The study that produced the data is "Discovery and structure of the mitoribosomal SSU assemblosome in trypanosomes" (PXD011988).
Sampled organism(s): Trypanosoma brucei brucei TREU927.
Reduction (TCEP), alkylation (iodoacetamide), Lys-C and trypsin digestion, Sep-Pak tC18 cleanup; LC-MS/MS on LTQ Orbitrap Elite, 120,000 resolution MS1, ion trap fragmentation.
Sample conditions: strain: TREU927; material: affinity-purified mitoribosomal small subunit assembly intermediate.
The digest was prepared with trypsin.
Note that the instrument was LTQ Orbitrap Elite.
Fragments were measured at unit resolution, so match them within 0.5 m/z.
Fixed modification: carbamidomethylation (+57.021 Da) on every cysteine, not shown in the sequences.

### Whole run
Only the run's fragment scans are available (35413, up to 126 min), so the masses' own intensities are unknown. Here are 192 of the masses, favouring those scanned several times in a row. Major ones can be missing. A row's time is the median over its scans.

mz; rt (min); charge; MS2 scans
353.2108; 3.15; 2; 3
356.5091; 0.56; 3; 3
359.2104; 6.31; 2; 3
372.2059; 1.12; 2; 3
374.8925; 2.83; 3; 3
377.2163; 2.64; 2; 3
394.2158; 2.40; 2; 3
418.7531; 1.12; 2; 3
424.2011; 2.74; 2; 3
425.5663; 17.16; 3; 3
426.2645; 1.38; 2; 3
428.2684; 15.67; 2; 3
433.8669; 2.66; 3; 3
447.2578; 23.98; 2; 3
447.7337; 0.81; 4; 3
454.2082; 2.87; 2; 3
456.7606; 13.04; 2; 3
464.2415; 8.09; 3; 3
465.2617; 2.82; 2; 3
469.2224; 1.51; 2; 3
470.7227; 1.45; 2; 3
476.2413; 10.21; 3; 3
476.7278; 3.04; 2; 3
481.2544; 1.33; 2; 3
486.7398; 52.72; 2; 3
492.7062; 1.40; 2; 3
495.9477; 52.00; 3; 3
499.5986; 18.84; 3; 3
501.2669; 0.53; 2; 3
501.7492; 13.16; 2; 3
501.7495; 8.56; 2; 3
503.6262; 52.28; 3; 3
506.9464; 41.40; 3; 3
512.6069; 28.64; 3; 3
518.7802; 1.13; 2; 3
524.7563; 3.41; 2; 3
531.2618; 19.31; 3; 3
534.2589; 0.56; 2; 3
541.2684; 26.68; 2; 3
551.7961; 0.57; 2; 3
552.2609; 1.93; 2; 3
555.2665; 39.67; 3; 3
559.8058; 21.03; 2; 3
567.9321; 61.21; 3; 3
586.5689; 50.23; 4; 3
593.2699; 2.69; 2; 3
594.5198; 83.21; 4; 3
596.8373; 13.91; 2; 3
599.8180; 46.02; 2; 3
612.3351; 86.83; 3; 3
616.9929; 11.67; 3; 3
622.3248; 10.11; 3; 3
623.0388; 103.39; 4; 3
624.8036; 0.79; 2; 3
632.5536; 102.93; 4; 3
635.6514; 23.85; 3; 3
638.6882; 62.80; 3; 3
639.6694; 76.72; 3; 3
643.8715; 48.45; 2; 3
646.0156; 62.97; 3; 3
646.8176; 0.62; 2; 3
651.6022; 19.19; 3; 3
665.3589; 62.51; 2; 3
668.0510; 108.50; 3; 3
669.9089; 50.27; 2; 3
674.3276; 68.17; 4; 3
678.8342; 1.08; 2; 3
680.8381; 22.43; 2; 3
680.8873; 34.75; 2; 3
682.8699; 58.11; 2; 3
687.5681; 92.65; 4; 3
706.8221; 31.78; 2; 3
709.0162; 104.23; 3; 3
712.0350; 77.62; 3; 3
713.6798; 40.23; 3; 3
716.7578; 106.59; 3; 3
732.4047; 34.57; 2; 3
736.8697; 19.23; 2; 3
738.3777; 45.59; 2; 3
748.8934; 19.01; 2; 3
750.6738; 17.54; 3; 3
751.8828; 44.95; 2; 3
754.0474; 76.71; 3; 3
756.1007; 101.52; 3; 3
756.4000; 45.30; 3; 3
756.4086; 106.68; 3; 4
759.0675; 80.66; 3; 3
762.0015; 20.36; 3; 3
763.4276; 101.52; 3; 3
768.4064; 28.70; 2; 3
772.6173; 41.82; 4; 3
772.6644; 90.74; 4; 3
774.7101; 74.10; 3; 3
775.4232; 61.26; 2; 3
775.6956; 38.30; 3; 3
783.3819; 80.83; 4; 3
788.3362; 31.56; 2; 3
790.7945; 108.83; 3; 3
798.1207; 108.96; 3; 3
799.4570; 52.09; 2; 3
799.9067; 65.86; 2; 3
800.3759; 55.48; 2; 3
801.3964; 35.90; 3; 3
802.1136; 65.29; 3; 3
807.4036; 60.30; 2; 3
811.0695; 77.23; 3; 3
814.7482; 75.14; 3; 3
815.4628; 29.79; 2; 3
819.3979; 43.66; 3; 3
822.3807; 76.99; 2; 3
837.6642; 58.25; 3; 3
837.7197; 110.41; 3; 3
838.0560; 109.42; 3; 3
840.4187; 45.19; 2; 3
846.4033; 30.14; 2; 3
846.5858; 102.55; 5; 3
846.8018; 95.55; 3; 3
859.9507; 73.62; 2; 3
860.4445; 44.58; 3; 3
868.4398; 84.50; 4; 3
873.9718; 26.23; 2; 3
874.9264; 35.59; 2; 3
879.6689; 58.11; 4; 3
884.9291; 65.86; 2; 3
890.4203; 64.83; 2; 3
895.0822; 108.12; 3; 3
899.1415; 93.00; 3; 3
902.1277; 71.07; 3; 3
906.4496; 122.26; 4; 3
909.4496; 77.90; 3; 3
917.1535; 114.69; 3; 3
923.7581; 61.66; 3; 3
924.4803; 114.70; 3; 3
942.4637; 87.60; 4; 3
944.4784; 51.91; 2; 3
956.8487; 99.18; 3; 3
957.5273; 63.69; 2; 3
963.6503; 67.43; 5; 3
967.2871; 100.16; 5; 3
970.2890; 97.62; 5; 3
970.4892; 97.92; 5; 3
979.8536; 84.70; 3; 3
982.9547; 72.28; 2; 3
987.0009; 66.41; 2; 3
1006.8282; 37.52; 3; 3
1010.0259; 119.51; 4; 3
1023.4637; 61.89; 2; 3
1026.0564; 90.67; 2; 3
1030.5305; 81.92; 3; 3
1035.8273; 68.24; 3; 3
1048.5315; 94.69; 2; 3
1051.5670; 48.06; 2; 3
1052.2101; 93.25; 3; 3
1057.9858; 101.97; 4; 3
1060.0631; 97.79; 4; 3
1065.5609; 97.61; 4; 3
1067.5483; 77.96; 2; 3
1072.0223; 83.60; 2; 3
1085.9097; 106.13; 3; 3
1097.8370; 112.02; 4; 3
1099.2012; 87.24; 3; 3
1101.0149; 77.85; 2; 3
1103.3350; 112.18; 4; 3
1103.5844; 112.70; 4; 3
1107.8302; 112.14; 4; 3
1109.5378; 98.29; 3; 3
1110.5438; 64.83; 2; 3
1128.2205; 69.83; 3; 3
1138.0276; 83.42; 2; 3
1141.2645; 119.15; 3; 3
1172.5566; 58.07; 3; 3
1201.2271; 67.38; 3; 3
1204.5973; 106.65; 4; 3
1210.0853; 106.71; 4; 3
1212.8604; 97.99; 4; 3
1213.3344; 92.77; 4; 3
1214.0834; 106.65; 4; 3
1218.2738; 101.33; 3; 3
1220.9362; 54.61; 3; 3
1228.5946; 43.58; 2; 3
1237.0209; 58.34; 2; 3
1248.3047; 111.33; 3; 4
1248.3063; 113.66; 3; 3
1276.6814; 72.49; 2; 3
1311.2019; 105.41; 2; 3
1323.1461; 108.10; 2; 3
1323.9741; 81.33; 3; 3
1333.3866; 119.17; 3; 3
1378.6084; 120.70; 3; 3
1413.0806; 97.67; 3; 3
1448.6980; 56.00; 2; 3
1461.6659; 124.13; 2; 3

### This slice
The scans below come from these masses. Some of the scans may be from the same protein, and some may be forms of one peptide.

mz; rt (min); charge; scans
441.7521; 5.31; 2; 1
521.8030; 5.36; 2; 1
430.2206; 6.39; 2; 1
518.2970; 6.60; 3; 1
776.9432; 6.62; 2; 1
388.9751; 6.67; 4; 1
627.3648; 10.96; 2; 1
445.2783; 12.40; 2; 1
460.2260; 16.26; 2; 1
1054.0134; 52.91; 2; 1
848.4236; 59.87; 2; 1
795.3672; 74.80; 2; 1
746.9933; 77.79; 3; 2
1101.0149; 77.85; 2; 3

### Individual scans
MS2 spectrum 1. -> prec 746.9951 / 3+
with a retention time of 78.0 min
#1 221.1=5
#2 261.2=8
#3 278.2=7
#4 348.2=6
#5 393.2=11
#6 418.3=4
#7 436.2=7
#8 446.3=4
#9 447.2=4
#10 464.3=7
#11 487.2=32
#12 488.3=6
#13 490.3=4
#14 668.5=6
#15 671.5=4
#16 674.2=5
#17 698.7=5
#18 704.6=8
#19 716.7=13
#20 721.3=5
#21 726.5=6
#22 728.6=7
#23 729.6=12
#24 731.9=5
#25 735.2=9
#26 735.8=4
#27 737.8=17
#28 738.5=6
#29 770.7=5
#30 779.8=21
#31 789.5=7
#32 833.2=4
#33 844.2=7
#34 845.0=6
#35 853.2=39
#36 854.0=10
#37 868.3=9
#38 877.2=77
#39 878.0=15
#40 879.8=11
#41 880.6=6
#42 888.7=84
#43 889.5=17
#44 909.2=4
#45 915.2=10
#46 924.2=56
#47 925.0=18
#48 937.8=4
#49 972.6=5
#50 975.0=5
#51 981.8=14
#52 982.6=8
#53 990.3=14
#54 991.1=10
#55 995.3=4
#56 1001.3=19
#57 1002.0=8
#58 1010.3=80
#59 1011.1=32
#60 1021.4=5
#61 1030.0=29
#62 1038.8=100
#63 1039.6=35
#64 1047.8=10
Proposed sequence: unknown

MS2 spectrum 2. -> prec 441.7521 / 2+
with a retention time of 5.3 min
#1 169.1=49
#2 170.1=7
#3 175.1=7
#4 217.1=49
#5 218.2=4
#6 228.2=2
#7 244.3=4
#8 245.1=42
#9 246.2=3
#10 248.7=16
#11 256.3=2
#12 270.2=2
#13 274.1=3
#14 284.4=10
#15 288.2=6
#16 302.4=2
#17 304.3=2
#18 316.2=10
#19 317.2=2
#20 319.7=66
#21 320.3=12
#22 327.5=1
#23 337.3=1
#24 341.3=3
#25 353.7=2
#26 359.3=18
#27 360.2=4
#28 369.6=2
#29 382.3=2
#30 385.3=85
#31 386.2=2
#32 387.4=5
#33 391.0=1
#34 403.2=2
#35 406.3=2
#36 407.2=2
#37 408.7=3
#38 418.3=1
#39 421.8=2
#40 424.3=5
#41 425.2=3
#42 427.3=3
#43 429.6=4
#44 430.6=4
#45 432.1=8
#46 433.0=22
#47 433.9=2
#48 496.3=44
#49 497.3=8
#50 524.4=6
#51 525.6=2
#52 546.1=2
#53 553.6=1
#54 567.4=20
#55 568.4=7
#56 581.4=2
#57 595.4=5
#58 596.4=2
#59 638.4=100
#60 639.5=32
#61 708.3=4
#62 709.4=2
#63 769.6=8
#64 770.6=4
Proposed sequence: IMAAHALR - 99%
From: Pseudouridylate synthase RPUSD4, mitochondrial (Tb09.160.2000, Q38FJ3)
Peaks accounted for: y(1) 175.1, y(3) 359.3, y(4) 496.3, y(4)^2 248.7, y(5) 567.4, y(5)^2 284.4, y(6) 638.4, y(6)^2 319.7, y(7) 769.6, y(7)^2 385.3, b(2) 245.1, b(3) 316.2, b(4) 387.4, b(5) 524.4, b(6) 595.4, b(7) 708.3, y(3)-H2O 341.3, a(2) 217.1, p-H2O^2 433.0, y(3) 13C 360.2, y(4) 13C 497.3, y(5) 13C 568.4, b(6) 13C 596.4, y(6) 13C 639.5, b(7) 13C 709.4, y(7) 13C 770.6

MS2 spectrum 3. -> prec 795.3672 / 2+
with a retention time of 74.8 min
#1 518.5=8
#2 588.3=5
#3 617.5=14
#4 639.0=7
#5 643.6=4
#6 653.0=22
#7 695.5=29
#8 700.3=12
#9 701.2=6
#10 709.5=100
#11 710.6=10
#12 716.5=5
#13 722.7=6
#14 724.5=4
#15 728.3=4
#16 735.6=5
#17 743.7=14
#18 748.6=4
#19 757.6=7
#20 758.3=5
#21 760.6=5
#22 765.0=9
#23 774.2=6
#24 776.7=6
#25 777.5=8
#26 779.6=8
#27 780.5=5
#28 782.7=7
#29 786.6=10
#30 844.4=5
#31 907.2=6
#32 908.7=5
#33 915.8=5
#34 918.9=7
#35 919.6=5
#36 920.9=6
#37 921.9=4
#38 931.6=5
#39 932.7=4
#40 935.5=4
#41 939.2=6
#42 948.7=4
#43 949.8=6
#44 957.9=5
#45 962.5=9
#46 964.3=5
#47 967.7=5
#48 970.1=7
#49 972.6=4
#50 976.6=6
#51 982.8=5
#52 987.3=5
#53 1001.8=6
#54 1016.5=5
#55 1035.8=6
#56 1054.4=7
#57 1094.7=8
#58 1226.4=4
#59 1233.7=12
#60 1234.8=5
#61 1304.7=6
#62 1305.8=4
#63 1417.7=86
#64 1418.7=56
Proposed sequence: LGWPCEVDDPLIPG + a sodium ion in place of a proton (+21.982 Da) (site open) - 90%
From: Pseudouridylate synthase RPUSD4, mitochondrial (Tb09.160.2000, Q38FJ3)
Peaks accounted for: y(7) 748.6, y(9) 976.6, y(11) 1233.7, b(6) 743.7, b(9) 1094.7, b(11) 1304.7, b(12) 1417.7, p-H2O^2 786.6, y(11) 13C 1234.8, b(11) 13C 1305.8, b(12) 13C 1418.7

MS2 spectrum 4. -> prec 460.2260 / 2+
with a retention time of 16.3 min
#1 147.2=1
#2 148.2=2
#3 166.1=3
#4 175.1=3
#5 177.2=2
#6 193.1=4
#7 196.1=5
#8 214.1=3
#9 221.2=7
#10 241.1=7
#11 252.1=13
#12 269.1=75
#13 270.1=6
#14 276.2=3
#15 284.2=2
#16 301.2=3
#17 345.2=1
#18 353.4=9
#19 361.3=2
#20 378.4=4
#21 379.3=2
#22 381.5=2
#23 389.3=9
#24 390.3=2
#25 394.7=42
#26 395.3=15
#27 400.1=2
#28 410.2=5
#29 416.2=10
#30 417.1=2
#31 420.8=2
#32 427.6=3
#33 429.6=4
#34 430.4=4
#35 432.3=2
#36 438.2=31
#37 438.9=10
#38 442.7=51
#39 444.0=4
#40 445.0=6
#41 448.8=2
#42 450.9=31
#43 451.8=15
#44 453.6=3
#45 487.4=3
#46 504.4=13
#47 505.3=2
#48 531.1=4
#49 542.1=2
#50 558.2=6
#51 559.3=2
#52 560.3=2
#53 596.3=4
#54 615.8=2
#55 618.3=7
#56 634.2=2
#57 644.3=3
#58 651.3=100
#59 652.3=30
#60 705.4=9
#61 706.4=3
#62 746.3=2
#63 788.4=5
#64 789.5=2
Proposed sequence: MHFDITR - 99%
From: Pseudouridylate synthase RPUSD4, mitochondrial (Tb09.160.2000, Q38FJ3)
Peaks accounted for: y(1) 175.1, y(2) 276.2, y(3) 389.3, y(4) 504.4, y(5) 651.3, y(6) 788.4, y(6)^2 394.7, b(2) 269.1, b(3) 416.2, b(4) 531.1, b(5) 644.3, b(2)-NH3 252.1, a(2) 241.1, p-H2O^2 450.9, y(3) 13C 390.3, b(3) 13C 417.1, y(4) 13C 505.3, y(5) 13C 652.3, y(6) 13C 789.5

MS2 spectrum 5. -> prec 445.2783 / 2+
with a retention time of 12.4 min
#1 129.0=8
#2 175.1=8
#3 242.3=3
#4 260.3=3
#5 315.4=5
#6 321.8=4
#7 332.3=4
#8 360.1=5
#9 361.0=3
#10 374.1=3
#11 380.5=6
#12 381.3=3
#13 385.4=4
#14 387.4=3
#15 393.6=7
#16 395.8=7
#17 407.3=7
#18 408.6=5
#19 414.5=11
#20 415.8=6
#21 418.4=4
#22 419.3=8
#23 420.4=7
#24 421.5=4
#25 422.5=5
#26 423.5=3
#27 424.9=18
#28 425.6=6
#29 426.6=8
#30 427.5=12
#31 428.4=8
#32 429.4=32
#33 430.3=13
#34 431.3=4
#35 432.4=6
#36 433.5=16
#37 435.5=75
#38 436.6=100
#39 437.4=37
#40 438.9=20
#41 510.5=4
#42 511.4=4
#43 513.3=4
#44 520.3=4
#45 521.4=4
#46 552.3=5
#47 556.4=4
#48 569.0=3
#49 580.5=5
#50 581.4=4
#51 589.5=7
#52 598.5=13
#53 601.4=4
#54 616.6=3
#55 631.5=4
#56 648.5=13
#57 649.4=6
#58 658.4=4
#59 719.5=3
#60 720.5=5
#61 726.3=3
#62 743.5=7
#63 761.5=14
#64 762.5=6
Proposed sequence: KIQLPYK - 85% / other - 15%
From: Pseudouridylate synthase RPUSD4, mitochondrial (Tb09.160.2000, Q38FJ3)
Peaks accounted for: y(3) 407.3, y(4) 520.3, y(5) 648.5, y(6) 761.5, b(2) 242.3, b(5) 580.5, p-H2O^2 436.6, y(5) 13C 649.4, y(6) 13C 762.5

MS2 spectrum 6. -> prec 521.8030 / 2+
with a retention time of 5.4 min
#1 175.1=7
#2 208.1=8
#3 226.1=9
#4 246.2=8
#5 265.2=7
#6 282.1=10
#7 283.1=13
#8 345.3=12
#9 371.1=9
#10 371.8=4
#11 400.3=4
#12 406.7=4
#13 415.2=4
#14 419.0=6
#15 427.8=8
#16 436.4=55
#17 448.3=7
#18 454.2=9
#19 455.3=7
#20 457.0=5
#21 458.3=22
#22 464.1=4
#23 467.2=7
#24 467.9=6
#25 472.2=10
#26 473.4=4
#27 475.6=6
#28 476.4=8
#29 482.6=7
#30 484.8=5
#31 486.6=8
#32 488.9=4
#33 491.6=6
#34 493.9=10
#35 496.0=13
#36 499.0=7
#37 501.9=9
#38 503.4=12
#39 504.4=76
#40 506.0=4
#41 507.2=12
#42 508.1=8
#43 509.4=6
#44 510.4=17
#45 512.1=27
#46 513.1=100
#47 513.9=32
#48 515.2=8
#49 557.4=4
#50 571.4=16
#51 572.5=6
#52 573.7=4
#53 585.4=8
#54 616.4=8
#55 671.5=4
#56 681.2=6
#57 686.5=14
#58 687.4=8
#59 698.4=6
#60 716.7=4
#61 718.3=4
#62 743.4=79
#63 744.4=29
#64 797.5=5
Proposed sequence: GNKGDIIVAR - 99%
From: Pseudouridylate synthase RPUSD4, mitochondrial (Tb09.160.2000, Q38FJ3)
Peaks accounted for: y(1) 175.1, y(2) 246.2, y(3) 345.3, y(4) 458.3, y(5) 571.4, y(6) 686.5, y(7) 743.4, y(8)^2 436.4, b(5) 472.2, b(6) 585.4, b(7) 698.4, b(8) 797.5, b(3)-H2O 282.1, b(3)-NH3 283.1, b(5)-H2O 454.2, p-H2O^2 513.1, b(5) 13C 473.4, y(5) 13C 572.5, y(6) 13C 687.4, y(7) 13C 744.4

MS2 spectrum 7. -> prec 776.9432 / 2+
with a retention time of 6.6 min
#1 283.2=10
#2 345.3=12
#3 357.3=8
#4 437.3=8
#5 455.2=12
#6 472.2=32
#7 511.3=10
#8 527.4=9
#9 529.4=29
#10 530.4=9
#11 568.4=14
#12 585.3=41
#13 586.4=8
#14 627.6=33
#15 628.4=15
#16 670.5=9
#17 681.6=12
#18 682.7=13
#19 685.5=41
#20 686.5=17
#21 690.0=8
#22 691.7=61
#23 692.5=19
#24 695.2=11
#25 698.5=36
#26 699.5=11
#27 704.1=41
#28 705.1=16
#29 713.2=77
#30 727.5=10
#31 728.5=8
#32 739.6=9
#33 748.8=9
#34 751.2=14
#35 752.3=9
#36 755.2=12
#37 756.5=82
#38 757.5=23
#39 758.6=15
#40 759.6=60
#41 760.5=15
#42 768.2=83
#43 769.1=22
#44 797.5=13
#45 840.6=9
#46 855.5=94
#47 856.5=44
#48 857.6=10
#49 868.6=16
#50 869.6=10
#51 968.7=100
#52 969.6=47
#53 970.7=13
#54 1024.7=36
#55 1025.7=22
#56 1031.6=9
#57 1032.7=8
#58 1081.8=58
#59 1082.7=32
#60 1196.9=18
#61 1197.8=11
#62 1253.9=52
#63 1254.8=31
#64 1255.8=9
Against scan 6, this peptide measures about 510.28 Da heavier. Recurring here: scan 6's b(5), b(6), b(7) and b(8). Moved by the same mass: that scan's y(1) to 685.5 (y(6) here), y(2) to 756.5 (y(7) here), y(3) to 855.5 (y(8) here), y(4) to 968.7 (y(9) here), y(5) to 1081.8 (y(10) here).
Proposed sequence: GNKGDIIVARPSPTK - 99%
From: Pseudouridylate synthase RPUSD4, mitochondrial (Tb09.160.2000, Q38FJ3)
Peaks accounted for: y(3) 345.3, y(5) 529.4, y(6) 685.5, y(7) 756.5, y(8) 855.5, y(9) 968.7, y(10) 1081.8, y(11) 1196.9, y(12) 1253.9, y(12)^2 627.6, y(13)^2 691.7, b(4) 357.3, b(5) 472.2, b(6) 585.3, b(7) 698.5, b(8) 797.5, b(9) 868.6, b(10) 1024.7, b(14)^2 704.1, b(3)-NH3 283.2, b(5)-NH3 455.2, b(6)-NH3 568.4, a(7) 670.5, a(9) 840.6, p-H2O^2 768.2, y(5) 13C 530.4, b(6) 13C 586.4, y(6) 13C 686.5, b(7) 13C 699.5, y(7) 13C 757.5, y(8) 13C 856.5, b(9) 13C 869.6, y(9) 13C 969.6, b(10) 13C 1025.7, y(10) 13C 1082.7, y(11) 13C 1197.8, y(12) 13C 1254.8

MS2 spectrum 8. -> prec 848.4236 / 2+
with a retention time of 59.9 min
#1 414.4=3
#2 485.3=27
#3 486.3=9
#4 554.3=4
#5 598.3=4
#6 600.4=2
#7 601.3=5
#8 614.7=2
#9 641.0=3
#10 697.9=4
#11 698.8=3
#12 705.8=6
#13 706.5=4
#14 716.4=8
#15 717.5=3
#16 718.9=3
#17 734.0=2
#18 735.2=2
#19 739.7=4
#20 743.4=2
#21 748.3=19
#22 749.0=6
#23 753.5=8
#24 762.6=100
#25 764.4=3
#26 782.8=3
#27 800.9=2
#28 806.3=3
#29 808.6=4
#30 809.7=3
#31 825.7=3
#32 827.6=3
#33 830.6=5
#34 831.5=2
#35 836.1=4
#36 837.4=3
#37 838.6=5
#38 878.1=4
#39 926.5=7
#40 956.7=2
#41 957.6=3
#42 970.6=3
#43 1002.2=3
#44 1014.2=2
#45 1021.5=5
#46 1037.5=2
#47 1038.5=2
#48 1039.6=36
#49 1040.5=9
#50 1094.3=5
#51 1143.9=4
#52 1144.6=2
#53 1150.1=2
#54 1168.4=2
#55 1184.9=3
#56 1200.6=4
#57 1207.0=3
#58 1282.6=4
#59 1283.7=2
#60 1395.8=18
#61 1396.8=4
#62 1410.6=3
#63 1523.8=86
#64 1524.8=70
Proposed sequence: unidentified

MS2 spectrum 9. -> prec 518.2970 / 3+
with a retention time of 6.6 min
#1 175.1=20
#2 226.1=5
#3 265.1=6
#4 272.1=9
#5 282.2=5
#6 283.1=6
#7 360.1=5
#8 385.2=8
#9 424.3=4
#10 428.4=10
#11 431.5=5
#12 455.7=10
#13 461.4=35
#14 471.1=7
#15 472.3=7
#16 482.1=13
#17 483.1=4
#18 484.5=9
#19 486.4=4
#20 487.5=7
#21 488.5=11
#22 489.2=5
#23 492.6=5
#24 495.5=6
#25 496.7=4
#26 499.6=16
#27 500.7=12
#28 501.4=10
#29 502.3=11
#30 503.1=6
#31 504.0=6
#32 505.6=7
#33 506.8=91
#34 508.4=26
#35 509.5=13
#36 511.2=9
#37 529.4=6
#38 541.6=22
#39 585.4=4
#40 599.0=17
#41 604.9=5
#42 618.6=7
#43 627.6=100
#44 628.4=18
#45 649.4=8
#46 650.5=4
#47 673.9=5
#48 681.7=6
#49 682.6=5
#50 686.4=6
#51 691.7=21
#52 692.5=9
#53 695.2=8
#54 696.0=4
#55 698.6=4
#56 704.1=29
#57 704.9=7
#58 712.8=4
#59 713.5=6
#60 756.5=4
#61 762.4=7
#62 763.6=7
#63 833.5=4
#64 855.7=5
The same neutral mass as scan 7, at another charge and at about the same time. Shared peaks include scan 7's b(6), b(14)^2, y(5), y(7), y(12)^2 and y(13)^2.
Proposed sequence: GNKGDIIVARPSPTK - 99%
From: Pseudouridylate synthase RPUSD4, mitochondrial (Tb09.160.2000, Q38FJ3)
Peaks accounted for: y(5) 529.4, y(7) 756.5, y(8)^2 428.4, y(10)^2 541.6, y(11)^2 599.0, y(12)^2 627.6, y(13)^2 691.7, y(13)^3 461.4, y(14)^3 499.6, b(6) 585.4, b(12)^2 604.9, b(14)^2 704.1, y(5)-H2O 511.2, b(3)-NH3 283.1, a(3) 272.1

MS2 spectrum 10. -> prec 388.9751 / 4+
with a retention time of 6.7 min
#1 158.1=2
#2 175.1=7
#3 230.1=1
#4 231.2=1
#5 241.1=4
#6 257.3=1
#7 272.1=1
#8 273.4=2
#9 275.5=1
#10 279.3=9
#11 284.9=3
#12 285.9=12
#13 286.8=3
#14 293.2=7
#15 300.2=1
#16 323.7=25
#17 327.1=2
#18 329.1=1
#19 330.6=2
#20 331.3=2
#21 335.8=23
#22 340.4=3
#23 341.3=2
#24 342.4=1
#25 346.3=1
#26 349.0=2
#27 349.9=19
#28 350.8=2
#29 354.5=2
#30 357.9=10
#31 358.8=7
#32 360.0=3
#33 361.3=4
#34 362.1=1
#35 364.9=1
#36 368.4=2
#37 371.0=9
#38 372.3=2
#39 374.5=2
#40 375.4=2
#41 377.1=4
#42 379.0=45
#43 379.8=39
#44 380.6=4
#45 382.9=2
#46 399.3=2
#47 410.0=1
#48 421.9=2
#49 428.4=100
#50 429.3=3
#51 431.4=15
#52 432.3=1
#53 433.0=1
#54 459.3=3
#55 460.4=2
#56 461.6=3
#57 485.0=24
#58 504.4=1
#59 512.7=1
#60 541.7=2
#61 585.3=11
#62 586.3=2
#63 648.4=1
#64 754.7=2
Same neutral mass as scan 9, at another charge and at about the same time. Recurring here: that scan's b(6), y(8)^2 and y(10)^2.
Proposed sequence: GNKGDIIVARPSPTK - 99%
From: Pseudouridylate synthase RPUSD4, mitochondrial (Tb09.160.2000, Q38FJ3)
Peaks accounted for: y(7)^2 379.0, y(8)^2 428.4, y(8)^3 285.9, y(9)^2 485.0, y(9)^3 323.7, y(10)^2 541.7, b(6) 585.3, b(6)^2 293.2, b(7)^2 349.9, b(6) 13C 586.3

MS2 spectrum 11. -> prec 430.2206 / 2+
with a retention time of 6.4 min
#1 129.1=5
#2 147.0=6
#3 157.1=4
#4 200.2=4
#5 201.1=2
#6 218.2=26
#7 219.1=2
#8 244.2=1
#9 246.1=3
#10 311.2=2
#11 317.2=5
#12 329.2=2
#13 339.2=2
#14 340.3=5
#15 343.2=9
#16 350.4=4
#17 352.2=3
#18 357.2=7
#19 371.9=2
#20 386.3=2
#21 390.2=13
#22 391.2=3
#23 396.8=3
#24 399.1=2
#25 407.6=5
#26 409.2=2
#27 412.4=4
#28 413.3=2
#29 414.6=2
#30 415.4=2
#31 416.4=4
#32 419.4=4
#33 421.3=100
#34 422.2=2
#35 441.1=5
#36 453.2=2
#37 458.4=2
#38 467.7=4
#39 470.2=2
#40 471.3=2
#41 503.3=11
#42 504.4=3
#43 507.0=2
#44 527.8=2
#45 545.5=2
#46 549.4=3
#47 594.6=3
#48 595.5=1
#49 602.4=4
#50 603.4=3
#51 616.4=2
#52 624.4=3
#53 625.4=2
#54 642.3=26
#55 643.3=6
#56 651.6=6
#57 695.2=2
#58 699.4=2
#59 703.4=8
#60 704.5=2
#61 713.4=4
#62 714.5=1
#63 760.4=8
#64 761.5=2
Proposed sequence: CPVLGDAK - 99%
From: Pseudouridylate synthase RPUSD4, mitochondrial (Tb09.160.2000, Q38FJ3)
Peaks accounted for: y(1) 147.0, y(2) 218.2, y(4) 390.2, y(5) 503.3, y(6) 602.4, b(3) 357.2, b(4) 470.2, b(6) 642.3, b(7) 713.4, y(1)-H2O 129.1, y(2)-H2O 200.2, b(3)-H2O 339.2, b(7)-H2O 695.2, p-H2O^2 421.3, y(4) 13C 391.2, y(5) 13C 504.4, b(6) 13C 643.3, b(7) 13C 714.5

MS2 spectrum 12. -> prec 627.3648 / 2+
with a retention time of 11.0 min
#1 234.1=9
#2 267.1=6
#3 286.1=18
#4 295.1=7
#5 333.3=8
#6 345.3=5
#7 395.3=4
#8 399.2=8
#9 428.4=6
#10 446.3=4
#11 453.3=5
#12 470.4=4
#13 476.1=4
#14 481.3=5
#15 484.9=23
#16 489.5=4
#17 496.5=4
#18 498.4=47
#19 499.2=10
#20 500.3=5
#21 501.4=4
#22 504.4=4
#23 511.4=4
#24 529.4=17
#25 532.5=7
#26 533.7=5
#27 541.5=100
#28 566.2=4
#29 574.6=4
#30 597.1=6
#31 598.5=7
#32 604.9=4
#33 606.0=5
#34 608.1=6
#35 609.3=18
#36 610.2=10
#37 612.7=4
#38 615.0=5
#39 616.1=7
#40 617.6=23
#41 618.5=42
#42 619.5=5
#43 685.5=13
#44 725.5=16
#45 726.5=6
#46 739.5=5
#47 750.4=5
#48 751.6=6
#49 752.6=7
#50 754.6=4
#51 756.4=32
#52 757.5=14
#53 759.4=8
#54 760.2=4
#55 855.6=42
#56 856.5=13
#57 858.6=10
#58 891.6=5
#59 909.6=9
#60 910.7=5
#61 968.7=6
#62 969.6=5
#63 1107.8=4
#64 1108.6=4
Against scan 9, the neutral mass is about 299.15 Da lighter. Shared peaks include that scan's y(5), y(7), y(8)^2 and y(10)^2. Shifted by that mass: that scan's b(6) to 286.1 (b(3) here).
Proposed sequence: GDIIVARPSPTK - 99%
From: Pseudouridylate synthase RPUSD4, mitochondrial (Tb09.160.2000, Q38FJ3)
Peaks accounted for: y(3) 345.3, y(5) 529.4, y(6) 685.5, y(7) 756.4, y(8) 855.6, y(8)^2 428.4, y(9) 968.7, y(9)^2 484.9, y(10)^2 541.5, b(3) 286.1, b(4) 399.2, b(5) 498.4, b(7) 725.5, b(9) 909.6, b(11) 1107.8, y(5)-H2O 511.4, y(7)-NH3 739.5, b(9)-H2O 891.6, a(5) 470.4, p-H2O^2 618.5, b(5) 13C 499.2, b(7) 13C 726.5, y(7) 13C 757.5, y(8) 13C 856.5, b(9) 13C 910.7, b(11) 13C 1108.6

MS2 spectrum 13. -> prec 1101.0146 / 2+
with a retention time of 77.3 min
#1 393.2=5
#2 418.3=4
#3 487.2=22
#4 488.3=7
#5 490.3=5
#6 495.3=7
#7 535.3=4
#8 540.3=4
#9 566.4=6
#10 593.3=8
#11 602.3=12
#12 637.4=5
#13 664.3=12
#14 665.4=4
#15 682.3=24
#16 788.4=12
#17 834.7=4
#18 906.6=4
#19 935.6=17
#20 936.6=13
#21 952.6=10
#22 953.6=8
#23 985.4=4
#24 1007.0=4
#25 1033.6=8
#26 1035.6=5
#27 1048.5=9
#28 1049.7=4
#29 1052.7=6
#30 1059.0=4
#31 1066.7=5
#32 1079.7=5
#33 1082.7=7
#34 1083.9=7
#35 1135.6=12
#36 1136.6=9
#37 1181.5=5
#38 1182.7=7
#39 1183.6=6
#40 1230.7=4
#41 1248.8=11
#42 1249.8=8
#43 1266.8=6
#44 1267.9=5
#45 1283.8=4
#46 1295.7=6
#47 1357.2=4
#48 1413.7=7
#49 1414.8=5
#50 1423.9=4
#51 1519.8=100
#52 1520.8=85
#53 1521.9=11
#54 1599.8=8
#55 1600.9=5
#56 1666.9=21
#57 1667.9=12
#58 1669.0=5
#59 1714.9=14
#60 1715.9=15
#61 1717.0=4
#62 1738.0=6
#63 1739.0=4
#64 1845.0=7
Proposed sequence: YGGDAAFPSSLSLFWDPENK - 99%
From: Pseudouridylate synthase RPUSD4, mitochondrial (Tb09.160.2000, Q38FJ3)
Peaks accounted for: y(4) 487.2, y(5) 602.3, y(6) 788.4, y(7) 935.6, y(9) 1135.6, y(10) 1248.8, y(13) 1519.8, y(14) 1666.9, y(15) 1738.0, b(4) 393.2, b(6) 535.3, b(7) 682.3, b(11) 1066.7, b(13) 1266.8, b(14) 1413.7, b(15) 1599.8, b(16) 1714.9, y(10)-H2O 1230.7, b(7)-H2O 664.3, y(8) or b(11)-H2O 1048.5, y(4) 13C 488.3, b(7)-H2O 13C 665.4, y(7) 13C 936.6, y(9) 13C 1136.6, y(10) 13C 1249.8, b(13) 13C 1267.9, b(14) 13C 1414.8, y(13) 13C 1520.8, b(15) 13C 1600.9, y(14) 13C 1667.9, b(16) 13C 1715.9, y(15) 13C 1739.0

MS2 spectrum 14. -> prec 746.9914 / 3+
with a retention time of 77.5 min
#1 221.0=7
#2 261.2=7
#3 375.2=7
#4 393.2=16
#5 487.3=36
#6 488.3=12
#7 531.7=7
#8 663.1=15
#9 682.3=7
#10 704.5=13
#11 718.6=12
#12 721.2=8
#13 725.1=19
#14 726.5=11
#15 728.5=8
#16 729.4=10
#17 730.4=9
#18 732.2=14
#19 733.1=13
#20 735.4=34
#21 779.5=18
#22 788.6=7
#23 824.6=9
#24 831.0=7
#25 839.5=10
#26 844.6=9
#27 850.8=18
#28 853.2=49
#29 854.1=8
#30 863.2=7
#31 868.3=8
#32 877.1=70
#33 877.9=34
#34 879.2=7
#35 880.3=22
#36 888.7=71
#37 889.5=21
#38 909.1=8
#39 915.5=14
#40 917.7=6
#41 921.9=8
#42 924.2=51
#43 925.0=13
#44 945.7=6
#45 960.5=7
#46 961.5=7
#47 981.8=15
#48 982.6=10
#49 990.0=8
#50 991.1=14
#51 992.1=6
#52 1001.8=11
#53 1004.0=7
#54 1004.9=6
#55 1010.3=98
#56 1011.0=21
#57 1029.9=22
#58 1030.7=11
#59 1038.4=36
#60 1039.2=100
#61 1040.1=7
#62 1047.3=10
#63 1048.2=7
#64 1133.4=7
Proposed sequence: unassigned

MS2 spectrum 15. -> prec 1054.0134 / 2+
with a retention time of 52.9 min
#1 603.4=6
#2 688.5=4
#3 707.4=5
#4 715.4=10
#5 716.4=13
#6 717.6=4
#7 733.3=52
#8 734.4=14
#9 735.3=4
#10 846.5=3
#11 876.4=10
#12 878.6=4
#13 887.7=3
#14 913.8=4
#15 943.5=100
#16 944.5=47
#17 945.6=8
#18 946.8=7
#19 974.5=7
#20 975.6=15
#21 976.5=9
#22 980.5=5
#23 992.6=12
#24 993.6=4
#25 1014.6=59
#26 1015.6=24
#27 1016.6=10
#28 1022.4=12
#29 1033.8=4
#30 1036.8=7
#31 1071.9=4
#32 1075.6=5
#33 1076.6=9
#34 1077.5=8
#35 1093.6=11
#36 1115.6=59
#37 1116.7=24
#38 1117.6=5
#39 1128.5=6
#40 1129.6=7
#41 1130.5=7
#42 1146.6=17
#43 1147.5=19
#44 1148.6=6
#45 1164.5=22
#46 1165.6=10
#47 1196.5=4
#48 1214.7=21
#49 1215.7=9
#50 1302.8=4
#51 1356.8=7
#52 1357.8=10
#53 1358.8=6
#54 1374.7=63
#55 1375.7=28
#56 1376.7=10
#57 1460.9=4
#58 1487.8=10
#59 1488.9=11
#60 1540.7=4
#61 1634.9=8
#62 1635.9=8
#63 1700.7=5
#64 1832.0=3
Proposed sequence: NTAGEFICVTAPLPTQMEK - 99%
From: Pseudouridylate synthase RPUSD4, mitochondrial (Tb09.160.2000, Q38FJ3)
Peaks accounted for: y(7) 846.5, y(8) 943.5, y(9) 1014.6, y(10) 1115.6, y(11) 1214.7, y(12) 1374.7, y(13) 1487.8, y(14) 1634.9, b(9) 992.6, b(10) 1093.6, b(11) 1164.5, b(16) 1700.7, b(17) 1832.0, b(6)-NH3 603.4, b(8)-NH3 876.4, b(9)-H2O 974.5, b(10)-H2O 1075.6, b(10)-NH3 1076.6, b(11)-H2O 1146.6, b(11)-NH3 1147.5, b(7)-H2O or y(6)-H2O 715.4, b(7)-NH3 or y(6)-NH3 716.4, y(6) or b(7) 733.3, y(8) 13C 944.5, b(9) 13C 993.6, y(9) 13C 1015.6, y(10) 13C 1116.7, b(11)-NH3 13C 1148.6, b(11) 13C 1165.6, y(11) 13C 1215.7, y(12) 13C 1375.7, y(13) 13C 1488.9, y(14) 13C 1635.9

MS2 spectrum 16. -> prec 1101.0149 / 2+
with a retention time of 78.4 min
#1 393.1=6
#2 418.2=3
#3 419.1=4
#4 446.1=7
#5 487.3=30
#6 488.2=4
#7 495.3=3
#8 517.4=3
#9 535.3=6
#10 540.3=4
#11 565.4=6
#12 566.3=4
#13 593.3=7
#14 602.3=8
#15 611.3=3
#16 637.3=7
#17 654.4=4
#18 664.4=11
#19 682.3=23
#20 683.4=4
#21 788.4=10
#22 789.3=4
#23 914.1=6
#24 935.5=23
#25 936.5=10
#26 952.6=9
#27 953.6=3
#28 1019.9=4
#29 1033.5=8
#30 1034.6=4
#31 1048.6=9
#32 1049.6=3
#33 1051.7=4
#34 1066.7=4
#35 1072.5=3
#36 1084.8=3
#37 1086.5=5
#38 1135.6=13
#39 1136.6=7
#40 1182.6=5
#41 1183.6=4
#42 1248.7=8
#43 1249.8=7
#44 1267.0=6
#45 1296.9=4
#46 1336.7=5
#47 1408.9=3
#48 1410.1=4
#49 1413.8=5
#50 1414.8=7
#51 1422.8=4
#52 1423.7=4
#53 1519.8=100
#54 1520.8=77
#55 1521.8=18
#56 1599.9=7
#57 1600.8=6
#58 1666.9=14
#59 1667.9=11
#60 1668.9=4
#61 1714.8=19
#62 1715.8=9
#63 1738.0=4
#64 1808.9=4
Same precursor as scan 13. Shared peaks include scan 13's y(4), y(5), y(6), y(7), y(9), y(13), y(14) and y(15).
Proposed sequence: YGGDAAFPSSLSLFWDPENK - 99%
From: Pseudouridylate synthase RPUSD4, mitochondrial (Tb09.160.2000, Q38FJ3)
Peaks accounted for: y(4) 487.3, y(5) 602.3, y(6) 788.4, y(7) 935.5, y(8) 1048.6, y(9) 1135.6, y(12) 1422.8, y(13) 1519.8, y(14) 1666.9, y(15) 1738.0, y(16) 1808.9, b(4) 393.1, b(6) 535.3, b(7) 682.3, b(11) 1066.7, b(14) 1413.8, b(15) 1599.9, b(16) 1714.8, b(5)-H2O 446.1, b(7)-H2O 664.4, a(7) 654.4, y(4) 13C 488.2, b(7) 13C 683.4, y(6) 13C 789.3, y(7) 13C 936.5, y(8) 13C 1049.6, y(9) 13C 1136.6, y(12) 13C 1423.7, y(13) 13C 1520.8, b(15) 13C 1600.8, y(14) 13C 1667.9, b(16) 13C 1715.8

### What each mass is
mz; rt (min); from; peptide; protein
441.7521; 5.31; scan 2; IMAAHALR; Pseudouridylate synthase RPUSD4, mitochondrial (Q38FJ3)
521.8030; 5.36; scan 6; GNKGDIIVAR; Pseudouridylate synthase RPUSD4, mitochondrial (Q38FJ3)
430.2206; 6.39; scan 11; CPVLGDAK; Pseudouridylate synthase RPUSD4, mitochondrial (Q38FJ3)
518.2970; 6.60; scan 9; GNKGDIIVARPSPTK; Pseudouridylate synthase RPUSD4, mitochondrial (Q38FJ3)
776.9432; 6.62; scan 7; GNKGDIIVARPSPTK; Pseudouridylate synthase RPUSD4, mitochondrial (Q38FJ3)
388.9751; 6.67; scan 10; GNKGDIIVARPSPTK; Pseudouridylate synthase RPUSD4, mitochondrial (Q38FJ3)
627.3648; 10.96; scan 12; GDIIVARPSPTK; Pseudouridylate synthase RPUSD4, mitochondrial (Q38FJ3)
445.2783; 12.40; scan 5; KIQLPYK; Pseudouridylate synthase RPUSD4, mitochondrial (Q38FJ3)
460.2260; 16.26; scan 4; MHFDITR; Pseudouridylate synthase RPUSD4, mitochondrial (Q38FJ3)
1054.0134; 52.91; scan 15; NTAGEFICVTAPLPTQMEK; Pseudouridylate synthase RPUSD4, mitochondrial (Q38FJ3)
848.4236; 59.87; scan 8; unlabelled; -
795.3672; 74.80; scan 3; LGWPCEVDDPLIPG with a sodium ion in place of a proton (+21.982 Da) (unlocalised); Pseudouridylate synthase RPUSD4, mitochondrial (Q38FJ3)
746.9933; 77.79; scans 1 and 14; unlabelled; -
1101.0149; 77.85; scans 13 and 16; YGGDAAFPSSLSLFWDPENK; Pseudouridylate synthase RPUSD4, mitochondrial (Q38FJ3)

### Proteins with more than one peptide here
- Scans 2, 3, 4, 5, 6, 7, 9, 10, 11, 12, 13, 15 and 16: 10 peptides of Pseudouridylate synthase RPUSD4, mitochondrial (Tb09.160.2000, Q38FJ3). These scans cover residues 261-282, 318-353, 363-388 and 393-406 of its 406 residues.